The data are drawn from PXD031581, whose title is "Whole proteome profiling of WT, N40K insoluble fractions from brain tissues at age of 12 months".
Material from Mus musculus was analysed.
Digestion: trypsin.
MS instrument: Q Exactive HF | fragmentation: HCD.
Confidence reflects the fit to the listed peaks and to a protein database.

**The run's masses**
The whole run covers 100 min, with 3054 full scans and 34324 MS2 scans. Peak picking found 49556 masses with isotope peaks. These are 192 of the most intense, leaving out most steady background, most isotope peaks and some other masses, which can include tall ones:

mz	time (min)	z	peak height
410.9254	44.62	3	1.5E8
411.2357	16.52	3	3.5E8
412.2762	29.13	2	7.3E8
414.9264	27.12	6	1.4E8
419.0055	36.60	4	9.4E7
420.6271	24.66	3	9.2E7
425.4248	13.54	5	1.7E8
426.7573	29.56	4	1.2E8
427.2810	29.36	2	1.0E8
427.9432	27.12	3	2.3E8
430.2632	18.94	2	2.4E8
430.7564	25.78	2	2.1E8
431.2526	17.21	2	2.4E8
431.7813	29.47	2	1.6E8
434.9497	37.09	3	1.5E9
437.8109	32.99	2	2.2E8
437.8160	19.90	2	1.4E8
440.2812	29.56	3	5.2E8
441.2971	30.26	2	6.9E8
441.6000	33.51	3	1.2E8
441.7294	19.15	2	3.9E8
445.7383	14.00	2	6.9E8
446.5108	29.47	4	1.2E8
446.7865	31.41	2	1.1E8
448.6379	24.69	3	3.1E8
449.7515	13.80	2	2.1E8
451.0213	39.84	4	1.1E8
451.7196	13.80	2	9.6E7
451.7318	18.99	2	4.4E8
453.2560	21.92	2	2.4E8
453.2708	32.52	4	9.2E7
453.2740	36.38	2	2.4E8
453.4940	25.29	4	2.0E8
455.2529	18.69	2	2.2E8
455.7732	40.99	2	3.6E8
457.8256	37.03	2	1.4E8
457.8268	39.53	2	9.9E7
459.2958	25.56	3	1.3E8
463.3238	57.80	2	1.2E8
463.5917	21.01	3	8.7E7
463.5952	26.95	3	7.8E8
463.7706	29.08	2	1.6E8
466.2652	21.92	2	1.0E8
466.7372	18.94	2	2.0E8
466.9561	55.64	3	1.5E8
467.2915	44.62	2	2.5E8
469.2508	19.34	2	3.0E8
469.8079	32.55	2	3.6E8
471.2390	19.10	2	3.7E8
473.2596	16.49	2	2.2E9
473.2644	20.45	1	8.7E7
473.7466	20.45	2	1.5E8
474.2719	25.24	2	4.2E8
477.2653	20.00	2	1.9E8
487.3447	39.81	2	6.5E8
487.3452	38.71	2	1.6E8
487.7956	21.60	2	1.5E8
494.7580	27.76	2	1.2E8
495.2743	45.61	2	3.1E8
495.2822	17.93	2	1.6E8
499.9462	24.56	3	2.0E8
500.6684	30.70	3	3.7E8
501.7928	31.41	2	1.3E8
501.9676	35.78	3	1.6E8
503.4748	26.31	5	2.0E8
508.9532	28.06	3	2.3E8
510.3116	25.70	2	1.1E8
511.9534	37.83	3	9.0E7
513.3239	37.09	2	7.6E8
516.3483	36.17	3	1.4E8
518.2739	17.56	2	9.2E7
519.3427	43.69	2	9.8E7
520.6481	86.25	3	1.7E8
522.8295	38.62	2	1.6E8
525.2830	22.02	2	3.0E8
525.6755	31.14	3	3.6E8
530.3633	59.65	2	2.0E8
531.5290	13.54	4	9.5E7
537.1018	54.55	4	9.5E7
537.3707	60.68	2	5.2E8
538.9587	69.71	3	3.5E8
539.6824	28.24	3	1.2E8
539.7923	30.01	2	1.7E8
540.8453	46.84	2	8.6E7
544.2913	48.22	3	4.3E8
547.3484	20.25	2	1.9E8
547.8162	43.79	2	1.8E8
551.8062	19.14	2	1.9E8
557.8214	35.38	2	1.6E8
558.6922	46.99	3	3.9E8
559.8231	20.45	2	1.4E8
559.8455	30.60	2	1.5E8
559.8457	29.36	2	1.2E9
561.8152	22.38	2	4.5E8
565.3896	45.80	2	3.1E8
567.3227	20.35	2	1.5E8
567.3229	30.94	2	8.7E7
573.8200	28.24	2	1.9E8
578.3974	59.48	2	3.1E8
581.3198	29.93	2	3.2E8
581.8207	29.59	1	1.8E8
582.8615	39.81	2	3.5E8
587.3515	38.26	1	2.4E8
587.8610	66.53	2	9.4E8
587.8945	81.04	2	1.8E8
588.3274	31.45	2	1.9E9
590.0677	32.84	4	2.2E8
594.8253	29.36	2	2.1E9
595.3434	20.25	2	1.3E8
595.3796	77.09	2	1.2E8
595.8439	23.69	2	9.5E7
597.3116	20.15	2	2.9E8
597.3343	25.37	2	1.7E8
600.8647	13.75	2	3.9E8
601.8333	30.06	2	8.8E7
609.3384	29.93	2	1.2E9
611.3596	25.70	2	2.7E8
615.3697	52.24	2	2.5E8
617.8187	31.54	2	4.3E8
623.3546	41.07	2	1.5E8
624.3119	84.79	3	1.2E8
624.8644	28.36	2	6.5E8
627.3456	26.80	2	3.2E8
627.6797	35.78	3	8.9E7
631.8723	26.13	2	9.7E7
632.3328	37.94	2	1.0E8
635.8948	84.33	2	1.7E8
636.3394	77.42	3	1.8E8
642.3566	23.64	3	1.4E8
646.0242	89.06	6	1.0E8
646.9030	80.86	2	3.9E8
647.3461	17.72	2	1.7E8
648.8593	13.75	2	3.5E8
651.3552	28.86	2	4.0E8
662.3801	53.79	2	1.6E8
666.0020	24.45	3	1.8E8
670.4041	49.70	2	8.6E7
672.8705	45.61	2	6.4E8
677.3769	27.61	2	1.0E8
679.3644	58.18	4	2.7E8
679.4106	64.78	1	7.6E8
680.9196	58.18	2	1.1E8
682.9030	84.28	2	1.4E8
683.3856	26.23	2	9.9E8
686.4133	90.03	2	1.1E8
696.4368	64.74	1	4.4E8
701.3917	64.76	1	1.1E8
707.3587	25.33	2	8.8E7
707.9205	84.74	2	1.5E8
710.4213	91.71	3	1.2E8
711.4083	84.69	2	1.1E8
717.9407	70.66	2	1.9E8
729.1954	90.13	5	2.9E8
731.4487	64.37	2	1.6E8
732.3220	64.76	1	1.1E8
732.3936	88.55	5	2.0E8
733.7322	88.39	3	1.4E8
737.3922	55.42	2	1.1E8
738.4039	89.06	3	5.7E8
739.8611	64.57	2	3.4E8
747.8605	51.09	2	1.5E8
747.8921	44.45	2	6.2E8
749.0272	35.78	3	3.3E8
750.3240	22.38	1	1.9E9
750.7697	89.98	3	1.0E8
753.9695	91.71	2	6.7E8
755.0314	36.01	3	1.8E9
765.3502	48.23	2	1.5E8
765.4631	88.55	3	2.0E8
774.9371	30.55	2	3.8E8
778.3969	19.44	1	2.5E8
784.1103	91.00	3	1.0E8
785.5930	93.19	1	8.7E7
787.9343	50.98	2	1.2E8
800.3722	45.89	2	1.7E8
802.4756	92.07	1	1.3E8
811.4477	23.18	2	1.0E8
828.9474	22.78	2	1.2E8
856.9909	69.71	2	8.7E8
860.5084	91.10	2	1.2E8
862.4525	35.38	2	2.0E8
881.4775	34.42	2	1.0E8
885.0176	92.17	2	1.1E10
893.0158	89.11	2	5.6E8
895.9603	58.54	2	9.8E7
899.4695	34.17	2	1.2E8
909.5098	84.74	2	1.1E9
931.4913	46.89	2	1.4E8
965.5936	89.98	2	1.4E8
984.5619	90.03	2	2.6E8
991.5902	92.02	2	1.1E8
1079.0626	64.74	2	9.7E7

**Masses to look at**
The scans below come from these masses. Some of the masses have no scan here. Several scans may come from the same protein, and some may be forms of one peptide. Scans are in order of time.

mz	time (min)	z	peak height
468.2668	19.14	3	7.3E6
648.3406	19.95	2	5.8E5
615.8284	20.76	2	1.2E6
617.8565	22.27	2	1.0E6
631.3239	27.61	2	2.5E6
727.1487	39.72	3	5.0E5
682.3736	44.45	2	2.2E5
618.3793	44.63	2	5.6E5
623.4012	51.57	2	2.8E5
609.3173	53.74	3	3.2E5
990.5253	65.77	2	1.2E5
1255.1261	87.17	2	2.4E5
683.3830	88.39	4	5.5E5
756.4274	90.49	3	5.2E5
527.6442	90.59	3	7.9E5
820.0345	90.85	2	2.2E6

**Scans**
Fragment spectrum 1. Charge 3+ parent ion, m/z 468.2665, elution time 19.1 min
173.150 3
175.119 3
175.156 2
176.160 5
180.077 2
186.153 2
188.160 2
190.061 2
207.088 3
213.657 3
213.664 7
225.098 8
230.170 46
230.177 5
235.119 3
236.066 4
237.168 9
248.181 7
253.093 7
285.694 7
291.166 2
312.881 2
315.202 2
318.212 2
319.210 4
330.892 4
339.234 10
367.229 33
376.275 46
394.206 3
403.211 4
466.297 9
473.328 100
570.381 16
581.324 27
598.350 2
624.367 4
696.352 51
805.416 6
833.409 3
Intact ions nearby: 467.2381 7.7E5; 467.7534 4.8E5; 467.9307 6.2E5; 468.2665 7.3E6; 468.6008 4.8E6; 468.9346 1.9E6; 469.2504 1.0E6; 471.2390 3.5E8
Candidate sequences: {"[TMT6plex]-HVDDHPPK[TMT6plex]": "99%"}
Source protein: Tight junction protein 1 (Tjp1, P39447)
Peak annotations:
473.328	y2
696.352	b4
376.275	y1
230.170	intact tag
367.229	b1
581.324	b3
570.381	y3
339.234	a1
237.168	y2(2+)
466.297	b2
225.098	int. DH-28
285.694	y3(2+)
253.093	int. DH
805.416	a5
833.409	b5
235.119	int. HP
291.166	b3(2+)

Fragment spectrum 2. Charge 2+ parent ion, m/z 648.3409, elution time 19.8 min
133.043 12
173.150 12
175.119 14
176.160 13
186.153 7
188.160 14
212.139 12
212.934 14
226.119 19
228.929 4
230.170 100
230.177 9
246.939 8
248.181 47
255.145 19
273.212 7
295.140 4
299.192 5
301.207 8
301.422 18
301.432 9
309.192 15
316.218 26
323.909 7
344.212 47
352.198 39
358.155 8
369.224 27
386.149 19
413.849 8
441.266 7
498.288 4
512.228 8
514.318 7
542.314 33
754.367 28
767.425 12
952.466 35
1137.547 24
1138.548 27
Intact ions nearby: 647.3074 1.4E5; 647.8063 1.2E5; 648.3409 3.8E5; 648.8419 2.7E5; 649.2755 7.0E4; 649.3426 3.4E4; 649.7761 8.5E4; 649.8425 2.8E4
Candidate sequences: {"[TMT6plex]-NPTPQC[Carbamidomethyl]PPR": "99%"}
Source protein: Ryanodine receptor 3 (Ryr3, A2AGL3)
Peak annotations:
230.170	intact tag
344.212	b1
352.198	y3-17
952.466	y8
542.314	b3
754.367	y6
369.224	y3
316.218	a1
226.119	int. PQ
255.145	y2-17
386.149	int. PQC[Carbamidomethyl]
175.119	y1
767.425	b5
133.043	immonium C(cam)
512.228	y4-17
514.318	a3
441.266	b2

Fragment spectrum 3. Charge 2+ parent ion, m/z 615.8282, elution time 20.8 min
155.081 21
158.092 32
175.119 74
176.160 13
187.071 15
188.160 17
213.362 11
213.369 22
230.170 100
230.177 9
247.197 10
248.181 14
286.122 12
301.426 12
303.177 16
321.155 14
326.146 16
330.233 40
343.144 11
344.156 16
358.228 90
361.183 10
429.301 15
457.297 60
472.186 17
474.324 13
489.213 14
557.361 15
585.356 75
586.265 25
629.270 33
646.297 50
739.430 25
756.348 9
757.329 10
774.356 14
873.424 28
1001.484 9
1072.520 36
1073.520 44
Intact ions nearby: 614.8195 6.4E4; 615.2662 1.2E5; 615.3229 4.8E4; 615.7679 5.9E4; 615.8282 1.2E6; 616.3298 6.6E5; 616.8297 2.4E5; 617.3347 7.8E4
Candidate sequences: {"[TMT6plex]-QVQPGMGER": "99%"}
Source protein: RasGEF domain family, member 1A (Rasgef1a, A0A0N4SVR5)
Peak annotations:
230.170	intact tag
358.228	b1
585.356	b3
175.119	y1
457.297	b2
646.297	y6
330.233	a1
629.270	y6-17
158.092	y1-17
873.424	y8
739.430	b5
155.081	int. PG
472.186	int. PGMGE
344.156	y3-17
557.361	a3
429.301	a2
187.071	int. GE
774.356	y7
286.122	int. PGM
343.144	int. PGMG
361.183	y3
757.329	y7-17
756.348	y7-18

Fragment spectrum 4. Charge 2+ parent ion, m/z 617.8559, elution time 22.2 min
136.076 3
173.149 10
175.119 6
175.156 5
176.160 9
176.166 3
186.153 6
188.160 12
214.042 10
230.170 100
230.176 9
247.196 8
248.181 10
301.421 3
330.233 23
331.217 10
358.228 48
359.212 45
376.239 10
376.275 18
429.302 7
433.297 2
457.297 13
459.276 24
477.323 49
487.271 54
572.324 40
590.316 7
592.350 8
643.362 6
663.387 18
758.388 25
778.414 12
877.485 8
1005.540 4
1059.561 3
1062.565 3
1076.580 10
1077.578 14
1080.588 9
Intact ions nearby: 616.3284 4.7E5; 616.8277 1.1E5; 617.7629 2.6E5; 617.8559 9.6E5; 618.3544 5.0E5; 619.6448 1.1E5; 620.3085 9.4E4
Candidate sequences: {"[TMT6plex]-QVDADTK[TMT6plex]": "99%"}
Source protein: SWI/SNF related, matrix associated, actin dependent regulator of chromatin, subfamily c, member 2 (Smarcc2, Q3UID0)
Peak annotations:
230.170	intact tag
477.323	y2
358.228	b1
572.324	b3
758.388	b5
330.233	a1
663.387	y4
376.275	y1
457.297	b2
778.414	y5
877.485	y6
592.350	y3
429.302	a2
643.362	b4

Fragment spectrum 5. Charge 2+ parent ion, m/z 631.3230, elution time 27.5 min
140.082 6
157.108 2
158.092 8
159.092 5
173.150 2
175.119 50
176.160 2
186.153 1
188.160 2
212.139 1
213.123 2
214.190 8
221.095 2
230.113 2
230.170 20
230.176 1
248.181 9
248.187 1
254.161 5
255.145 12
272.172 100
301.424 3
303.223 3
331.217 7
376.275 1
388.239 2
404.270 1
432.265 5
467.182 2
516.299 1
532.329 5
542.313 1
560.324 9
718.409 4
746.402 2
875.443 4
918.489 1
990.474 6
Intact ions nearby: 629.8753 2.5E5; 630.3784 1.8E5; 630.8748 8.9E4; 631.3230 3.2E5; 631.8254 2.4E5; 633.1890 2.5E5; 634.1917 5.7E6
Candidate sequences: {"[TMT6plex]-TTQWEDPR": "99%"}
Source protein: NEDD4-like E3 ubiquitin-protein ligase WWP2 (Wwp2, Q9DBH0) (or a close relative)
Peak annotations:
272.172	y2
175.119	y1
230.170	intact tag
255.145	y2-17
560.324	b3
158.092	y1-17
331.217	b1
990.474	b6
159.092	immonium W
254.161	y2-18
432.265	b2
532.329	a3
875.443	b5
718.409	a4
303.223	a1
746.402	b4
157.108	y1-18
230.113	int. TQ
542.313	b3-18
404.270	a2

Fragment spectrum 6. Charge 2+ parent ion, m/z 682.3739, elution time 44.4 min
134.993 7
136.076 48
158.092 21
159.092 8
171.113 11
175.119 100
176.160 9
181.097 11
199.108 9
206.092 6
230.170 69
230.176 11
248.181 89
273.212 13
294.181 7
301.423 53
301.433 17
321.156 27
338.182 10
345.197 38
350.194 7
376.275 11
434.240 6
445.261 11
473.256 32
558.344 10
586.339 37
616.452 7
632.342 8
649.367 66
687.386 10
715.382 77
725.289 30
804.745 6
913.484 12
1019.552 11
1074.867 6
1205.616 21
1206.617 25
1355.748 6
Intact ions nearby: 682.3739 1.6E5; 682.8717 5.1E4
Candidate sequences: {"[TMT6plex]-DQLEPTLYR": "99%"}
Source protein: Single-pass membrane and coiled-coil domain-containing protein 3 (Smco3, Q8BQM7)
Peak annotations:
175.119	y1
715.382	b4
230.170	intact tag
649.367	y5
136.076	immonium Y
345.197	b1
586.339	b3
473.256	b2
321.156	y2-17
158.092	y1-17
913.484	b6
181.097	int. PT-18
171.113	int. PT-28
445.261	a2
1019.552	y8
558.344	a3
687.386	a4
338.182	y2
199.108	int. PT
632.342	y5-17
434.240	y3-17

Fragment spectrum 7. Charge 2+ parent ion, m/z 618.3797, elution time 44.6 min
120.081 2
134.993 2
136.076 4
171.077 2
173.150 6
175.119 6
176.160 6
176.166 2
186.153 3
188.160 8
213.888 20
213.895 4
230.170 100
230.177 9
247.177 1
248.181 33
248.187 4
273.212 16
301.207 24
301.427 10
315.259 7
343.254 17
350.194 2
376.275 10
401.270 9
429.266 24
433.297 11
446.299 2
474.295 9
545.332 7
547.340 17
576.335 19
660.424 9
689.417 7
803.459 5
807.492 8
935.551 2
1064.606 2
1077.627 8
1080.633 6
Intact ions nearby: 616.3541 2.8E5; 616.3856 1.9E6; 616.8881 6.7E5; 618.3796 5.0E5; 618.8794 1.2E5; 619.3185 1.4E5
Candidate sequences: {"[TMT6plex]-AQFLNGK[TMT6plex]": "99%"}
Source protein: TOG array regulator of axonemal microtubules protein 1 (Togaram1, Q6A070)
Peak annotations:
230.170	intact tag
429.266	b2
301.207	b1
576.335	b3
547.340	y3
273.212	a1
433.297	y2
376.275	y1
660.424	y4
401.270	a2
807.492	y5
689.417	b4
803.459	b5
120.081	immonium F
935.551	y6

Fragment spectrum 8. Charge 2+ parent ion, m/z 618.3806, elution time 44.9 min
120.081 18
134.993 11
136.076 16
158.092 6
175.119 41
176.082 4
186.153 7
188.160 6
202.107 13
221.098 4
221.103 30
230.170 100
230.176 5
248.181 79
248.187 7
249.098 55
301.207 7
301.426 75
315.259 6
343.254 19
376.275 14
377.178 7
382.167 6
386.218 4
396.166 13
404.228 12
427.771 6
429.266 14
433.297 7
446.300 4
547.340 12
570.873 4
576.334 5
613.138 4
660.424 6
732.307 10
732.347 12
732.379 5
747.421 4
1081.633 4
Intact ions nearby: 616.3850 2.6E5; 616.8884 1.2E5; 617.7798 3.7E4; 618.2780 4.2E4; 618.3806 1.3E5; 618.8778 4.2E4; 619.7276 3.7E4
The same precursor as scan 7 and at about the same time. The peaks in common include that scan's b1, b2, b3, y1, y2, y3 and y4.
Candidate sequences: {"[TMT6plex]-AQFLNGK[TMT6plex]": "90%"}
Source protein: TOG array regulator of axonemal microtubules protein 1 (Togaram1, Q6A070)
Peak annotations:
230.170	intact tag
120.081	immonium F
429.266	b2
376.275	y1
547.340	y3
433.297	y2
301.207	b1
660.424	y4
576.334	b3

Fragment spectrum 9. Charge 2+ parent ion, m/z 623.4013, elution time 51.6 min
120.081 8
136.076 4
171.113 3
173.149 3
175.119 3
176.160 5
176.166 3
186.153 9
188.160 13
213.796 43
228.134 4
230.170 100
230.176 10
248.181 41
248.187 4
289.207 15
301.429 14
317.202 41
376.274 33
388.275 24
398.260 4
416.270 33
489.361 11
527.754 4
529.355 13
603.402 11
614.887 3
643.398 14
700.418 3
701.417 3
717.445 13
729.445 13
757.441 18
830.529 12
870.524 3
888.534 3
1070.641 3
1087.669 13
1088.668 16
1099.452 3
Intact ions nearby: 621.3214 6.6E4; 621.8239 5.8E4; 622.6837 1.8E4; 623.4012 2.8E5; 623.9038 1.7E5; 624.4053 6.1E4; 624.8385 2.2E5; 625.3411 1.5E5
Candidate sequences: {"[TMT6plex]-SVLNNLK[TMT6plex]": "50%", "[TMT6plex]-SVLNNIK[TMT6plex]": "50%"}
These differ only by I and L, which have the same mass.
Source protein: Polycystin family receptor for egg jelly (Pkdrej, Q9Z0T6) (or a close relative)
Peak annotations (best match):
230.170	intact tag
317.202	b1
416.270	b2
376.274	y1
388.275	a2
757.441	b5
289.207	a1
643.398	b4
529.355	b3
729.445	a5
717.445	y4
830.529	y5
489.361	y2
603.402	y3
228.134	int. LN
398.260	b2-18
614.887	precursor-17(2+)
700.418	y4-17
870.524	b6

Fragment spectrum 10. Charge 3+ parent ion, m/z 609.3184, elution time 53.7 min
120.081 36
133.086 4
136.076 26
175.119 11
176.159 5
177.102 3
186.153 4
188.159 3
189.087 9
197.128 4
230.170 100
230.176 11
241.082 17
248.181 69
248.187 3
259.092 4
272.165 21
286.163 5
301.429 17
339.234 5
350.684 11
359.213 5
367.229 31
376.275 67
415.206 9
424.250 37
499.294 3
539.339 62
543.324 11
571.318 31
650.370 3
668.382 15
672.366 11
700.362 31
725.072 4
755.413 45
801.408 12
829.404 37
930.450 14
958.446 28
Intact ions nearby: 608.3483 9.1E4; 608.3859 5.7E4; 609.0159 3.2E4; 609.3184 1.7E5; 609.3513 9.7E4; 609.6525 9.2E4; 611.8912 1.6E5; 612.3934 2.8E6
Candidate sequences: {"[TMT6plex]-HGFEEEISEYK[TMT6plex]": "99%"}
Source protein: Forkhead-associated domain-containing protein 1 (Fhad1, A6PWD2)
Peak annotations:
230.170	intact tag
376.275	y1
539.339	y2
755.413	y4
424.250	b2
829.404	b5
120.081	immonium F
700.362	b4
571.318	b3
367.229	b1
958.446	b6
136.076	immonium Y
241.082	int. EE-18
668.382	y3
930.450	a6
801.408	a5
350.684	b4(2+)
543.324	a3
672.366	a4
415.206	b5(2+)
339.234	a1
286.163	b3(2+)
259.092	int. EE
650.370	y3-18

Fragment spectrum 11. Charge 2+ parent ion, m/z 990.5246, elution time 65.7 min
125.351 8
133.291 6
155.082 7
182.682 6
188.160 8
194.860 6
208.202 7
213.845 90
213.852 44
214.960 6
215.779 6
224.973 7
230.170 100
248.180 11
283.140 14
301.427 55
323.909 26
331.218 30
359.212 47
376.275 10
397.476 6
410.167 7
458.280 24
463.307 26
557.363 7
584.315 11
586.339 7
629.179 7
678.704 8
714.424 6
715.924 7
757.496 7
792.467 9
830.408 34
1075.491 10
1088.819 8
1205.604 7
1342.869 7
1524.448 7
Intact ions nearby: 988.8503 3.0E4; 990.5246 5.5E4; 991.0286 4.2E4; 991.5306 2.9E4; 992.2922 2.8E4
Candidate sequences: {"[TMT6plex]-EVQEDMNLSLESK[TMT6plex]": "99%"}
Source protein: Cytochrome P450 7B1 (Cyp7b1, Q60991)
Peak annotations:
230.170	intact tag
359.212	b1
830.408	b5
331.218	a1
463.307	y2
458.280	b2
1075.491	b7
376.275	y1
792.467	y5
586.339	b3

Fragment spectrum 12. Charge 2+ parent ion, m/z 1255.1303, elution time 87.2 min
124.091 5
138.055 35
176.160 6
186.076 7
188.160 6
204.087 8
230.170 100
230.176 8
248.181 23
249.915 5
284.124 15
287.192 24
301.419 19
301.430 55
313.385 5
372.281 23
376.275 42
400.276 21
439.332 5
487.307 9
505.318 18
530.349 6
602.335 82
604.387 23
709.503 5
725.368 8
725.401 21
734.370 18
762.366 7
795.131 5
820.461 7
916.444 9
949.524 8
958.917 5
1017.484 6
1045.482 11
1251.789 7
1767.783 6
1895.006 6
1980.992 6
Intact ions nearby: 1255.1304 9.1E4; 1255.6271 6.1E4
Candidate sequences: {"[TMT6plex]-GLSDC[Carbamidomethyl]PGELLC[Carbamidomethyl]EGATDVEK[TMT6plex] picked at isotope +1": "99%"}
Source protein: Protein WWC2 (Wwc2, Q6NXJ0)
Peak annotations:
230.170	intact tag
602.335	b4
376.275	y1
287.192	b1
604.387	y3
372.281	a2
400.276	b2
505.318	y2
734.370	a5
284.124	int. PGE
1045.482	b8
487.307	b3
916.444	b7
762.366	b5
820.461	y5
1017.484	a8

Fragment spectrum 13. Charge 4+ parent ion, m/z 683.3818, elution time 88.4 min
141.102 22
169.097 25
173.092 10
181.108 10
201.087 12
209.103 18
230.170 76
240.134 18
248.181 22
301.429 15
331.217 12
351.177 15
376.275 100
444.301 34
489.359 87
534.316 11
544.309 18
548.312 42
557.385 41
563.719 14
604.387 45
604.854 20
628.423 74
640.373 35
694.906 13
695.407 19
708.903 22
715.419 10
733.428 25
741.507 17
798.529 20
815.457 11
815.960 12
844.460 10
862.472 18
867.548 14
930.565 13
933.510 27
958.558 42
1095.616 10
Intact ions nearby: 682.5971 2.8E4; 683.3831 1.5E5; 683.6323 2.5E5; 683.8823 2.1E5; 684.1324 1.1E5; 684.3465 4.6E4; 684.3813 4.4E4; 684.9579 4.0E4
Candidate sequences: {"[TMT6plex]-TLLALGC[Carbamidomethyl]HIAHVNPAAEEDLK[TMT6plex]": "99%"}
Source protein: Ryanodine receptor 3 (Ryr3, A2AGL3)
Peak annotations:
376.275	y1
489.359	y2
230.170	intact tag
628.423	b4
604.387	y3
958.558	b7
548.312	b8(2+)
557.385	b3
640.373	b10(2+)
444.301	b2
933.510	y6
169.097	int. PA
733.428	y4
141.102	int. PA-28
708.903	b11(2+)
604.854	b9(2+)
798.529	b6
209.103	int. AH
240.134	int. PAA
862.472	y5
741.507	b5
351.177	int. HVN
930.565	a7
331.217	b1
815.960	b13(2+) M+1
201.087	int. AE
815.457	b13(2+)
1095.616	b8
173.092	int. AE-28
715.419	y4-18
844.460	y5-18
181.108	int. AH-28

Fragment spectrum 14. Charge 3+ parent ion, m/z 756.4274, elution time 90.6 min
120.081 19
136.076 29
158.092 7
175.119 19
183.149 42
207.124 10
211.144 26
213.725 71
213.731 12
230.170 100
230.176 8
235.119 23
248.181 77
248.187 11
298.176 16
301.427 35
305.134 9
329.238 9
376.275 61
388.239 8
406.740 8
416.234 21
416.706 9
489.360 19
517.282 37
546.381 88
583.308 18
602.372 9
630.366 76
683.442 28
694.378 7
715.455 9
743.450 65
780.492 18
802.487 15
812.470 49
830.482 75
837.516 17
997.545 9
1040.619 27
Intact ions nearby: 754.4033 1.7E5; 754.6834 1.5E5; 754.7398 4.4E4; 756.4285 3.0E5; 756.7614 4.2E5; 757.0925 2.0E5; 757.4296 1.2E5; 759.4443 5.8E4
Candidate sequences: {"[TMT6plex]-GETLLSPLVMC[Carbamidomethyl]GPHGLK[TMT6plex]": "99%"}
Source protein: Tight junction protein 1 (Tjp1, P39447)
Peak annotations:
230.170	intact tag
546.381	y3
630.366	b4
830.482	b6
743.450	b5
376.275	y1
812.470	b6-18
183.149	int. PL-28
517.282	b3
683.442	y4
1040.619	b8
211.144	int. PL
235.119	int. PH
416.234	b2
489.360	y2
780.492	y5
837.516	y6
298.176	int. LSP
802.487	a6
207.124	int. PH-28
715.455	a5
997.545	y7
602.372	a4
388.239	a2

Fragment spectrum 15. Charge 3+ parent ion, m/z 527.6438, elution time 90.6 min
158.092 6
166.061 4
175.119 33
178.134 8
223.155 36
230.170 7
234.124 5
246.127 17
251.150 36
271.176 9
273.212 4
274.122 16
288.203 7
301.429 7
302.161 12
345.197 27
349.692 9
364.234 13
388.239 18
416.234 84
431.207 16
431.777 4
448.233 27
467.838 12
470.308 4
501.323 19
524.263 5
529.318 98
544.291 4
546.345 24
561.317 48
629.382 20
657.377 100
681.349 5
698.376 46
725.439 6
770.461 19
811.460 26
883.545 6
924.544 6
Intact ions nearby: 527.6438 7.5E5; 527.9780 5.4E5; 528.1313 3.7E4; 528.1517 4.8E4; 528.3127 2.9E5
Candidate sequences: {"[TMT6plex]-DALQILHIC[Carbamidomethyl]LR": "99%"}
Source protein: TOG array regulator of axonemal microtubules protein 1 (Togaram1, Q6A070)
Peak annotations:
657.377	b4
529.318	b3
416.234	b2
561.317	y4
698.376	y5
223.155	int. LH-28
251.150	int. LH
175.119	y1
345.197	b1
448.233	y3
811.460	y6
629.382	a4
501.323	a3
770.461	b5
388.239	a2
246.127	int. IC[Carbamidomethyl]-28
431.207	y3-17
274.122	int. IC[Carbamidomethyl]
364.234	int. ILH
271.176	y2-17
349.692	y5(2+)
288.203	y2
230.170	intact tag
158.092	y1-17
924.544	y7
883.545	b6
681.349	y5-17
524.263	int. LHIC[Carbamidomethyl]
544.291	y4-17

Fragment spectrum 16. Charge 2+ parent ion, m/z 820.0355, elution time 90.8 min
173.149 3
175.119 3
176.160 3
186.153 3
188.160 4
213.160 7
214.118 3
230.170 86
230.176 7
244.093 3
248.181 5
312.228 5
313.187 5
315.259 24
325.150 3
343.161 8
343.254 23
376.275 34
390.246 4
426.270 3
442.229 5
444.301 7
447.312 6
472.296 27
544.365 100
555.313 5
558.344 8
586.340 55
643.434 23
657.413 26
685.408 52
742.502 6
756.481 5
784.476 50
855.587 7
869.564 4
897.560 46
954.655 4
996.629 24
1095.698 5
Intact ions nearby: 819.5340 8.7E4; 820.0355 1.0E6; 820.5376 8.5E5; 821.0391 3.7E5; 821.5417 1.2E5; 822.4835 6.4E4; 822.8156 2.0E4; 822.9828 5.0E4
Candidate sequences: {"[TMT6plex]-IENVVLVVPAK[TMT6plex]": "99%"}
Source protein: Xaa-Pro aminopeptidase 1 (Xpnpep1, Q6P1B1)
Peak annotations:
544.365	y3
230.170	intact tag
586.340	b3
685.408	b4
784.476	b5
897.560	b6
376.275	y1
472.296	b2
657.413	a4
996.629	b7
315.259	a1
643.434	y4
343.254	b1
558.344	a3
343.161	int. ENV
213.160	int. VL
444.301	a2
855.587	y6
447.312	y2
742.502	y5
442.229	int. ENVV
1095.698	b8
312.228	int. VVL
313.187	int. NVV
756.481	a5
954.655	y7
869.564	a6
426.270	int. NVVL
325.150	int. ENV-18
244.093	int. EN
214.118	int. NV

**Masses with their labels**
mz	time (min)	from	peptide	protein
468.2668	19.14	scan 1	[TMT6plex]-HVDDHPPK[TMT6plex]	Tjp1
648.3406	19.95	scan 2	[TMT6plex]-NPTPQC[Carbamidomethyl]PPR	Ryr3
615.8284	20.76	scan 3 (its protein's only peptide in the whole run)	[TMT6plex]-QVQPGMGER	Rasgef1a (rests on one peptide)
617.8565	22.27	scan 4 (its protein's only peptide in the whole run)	[TMT6plex]-QVDADTK[TMT6plex]	Smarcc2 (rests on one peptide)
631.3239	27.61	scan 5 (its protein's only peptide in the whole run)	[TMT6plex]-TTQWEDPR	Wwp2 (or a close relative) (rests on one peptide)
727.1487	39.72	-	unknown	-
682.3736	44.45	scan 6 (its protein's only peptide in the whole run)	[TMT6plex]-DQLEPTLYR	Smco3 (rests on one peptide)
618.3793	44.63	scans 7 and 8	[TMT6plex]-AQFLNGK[TMT6plex]	Togaram1
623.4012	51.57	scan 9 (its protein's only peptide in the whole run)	[TMT6plex]-SVLNNLK[TMT6plex] (I or L uncertain)	Pkdrej (or a close relative) (rests on one peptide)
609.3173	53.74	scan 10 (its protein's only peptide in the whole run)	[TMT6plex]-HGFEEEISEYK[TMT6plex]	Fhad1 (rests on one peptide)
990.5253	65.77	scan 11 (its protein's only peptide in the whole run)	[TMT6plex]-EVQEDMNLSLESK[TMT6plex]	Cyp7b1 (rests on one peptide)
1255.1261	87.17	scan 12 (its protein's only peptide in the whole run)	[TMT6plex]-GLSDC[Carbamidomethyl]PGELLC[Carbamidomethyl]EGATDVEK[TMT6plex] picked at isotope +1	Wwc2 (rests on one peptide)
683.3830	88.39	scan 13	[TMT6plex]-TLLALGC[Carbamidomethyl]HIAHVNPAAEEDLK[TMT6plex]	Ryr3
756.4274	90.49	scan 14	[TMT6plex]-GETLLSPLVMC[Carbamidomethyl]GPHGLK[TMT6plex]	Tjp1
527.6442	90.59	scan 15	[TMT6plex]-DALQILHIC[Carbamidomethyl]LR	Togaram1
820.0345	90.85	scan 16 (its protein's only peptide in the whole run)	[TMT6plex]-IENVVLVVPAK[TMT6plex]	Xpnpep1 (rests on one peptide)

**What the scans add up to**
- Scans 1 and 14: 2 peptides of Tight junction protein 1 (Tjp1, P39447). These scans cover residues 358-365 and 1687-1703 of its 1745 residues.
- Scans 2 and 13: 2 peptides of Ryanodine receptor 3 (Ryr3, A2AGL3). These scans cover residues 929-949 and 1481-1489 of its 4863 residues.
- Scans 7, 8 and 15: 2 peptides of TOG array regulator of axonemal microtubules protein 1 (Togaram1, Q6A070). These scans cover residues 198-208 and 1672-1678 of its 1776 residues.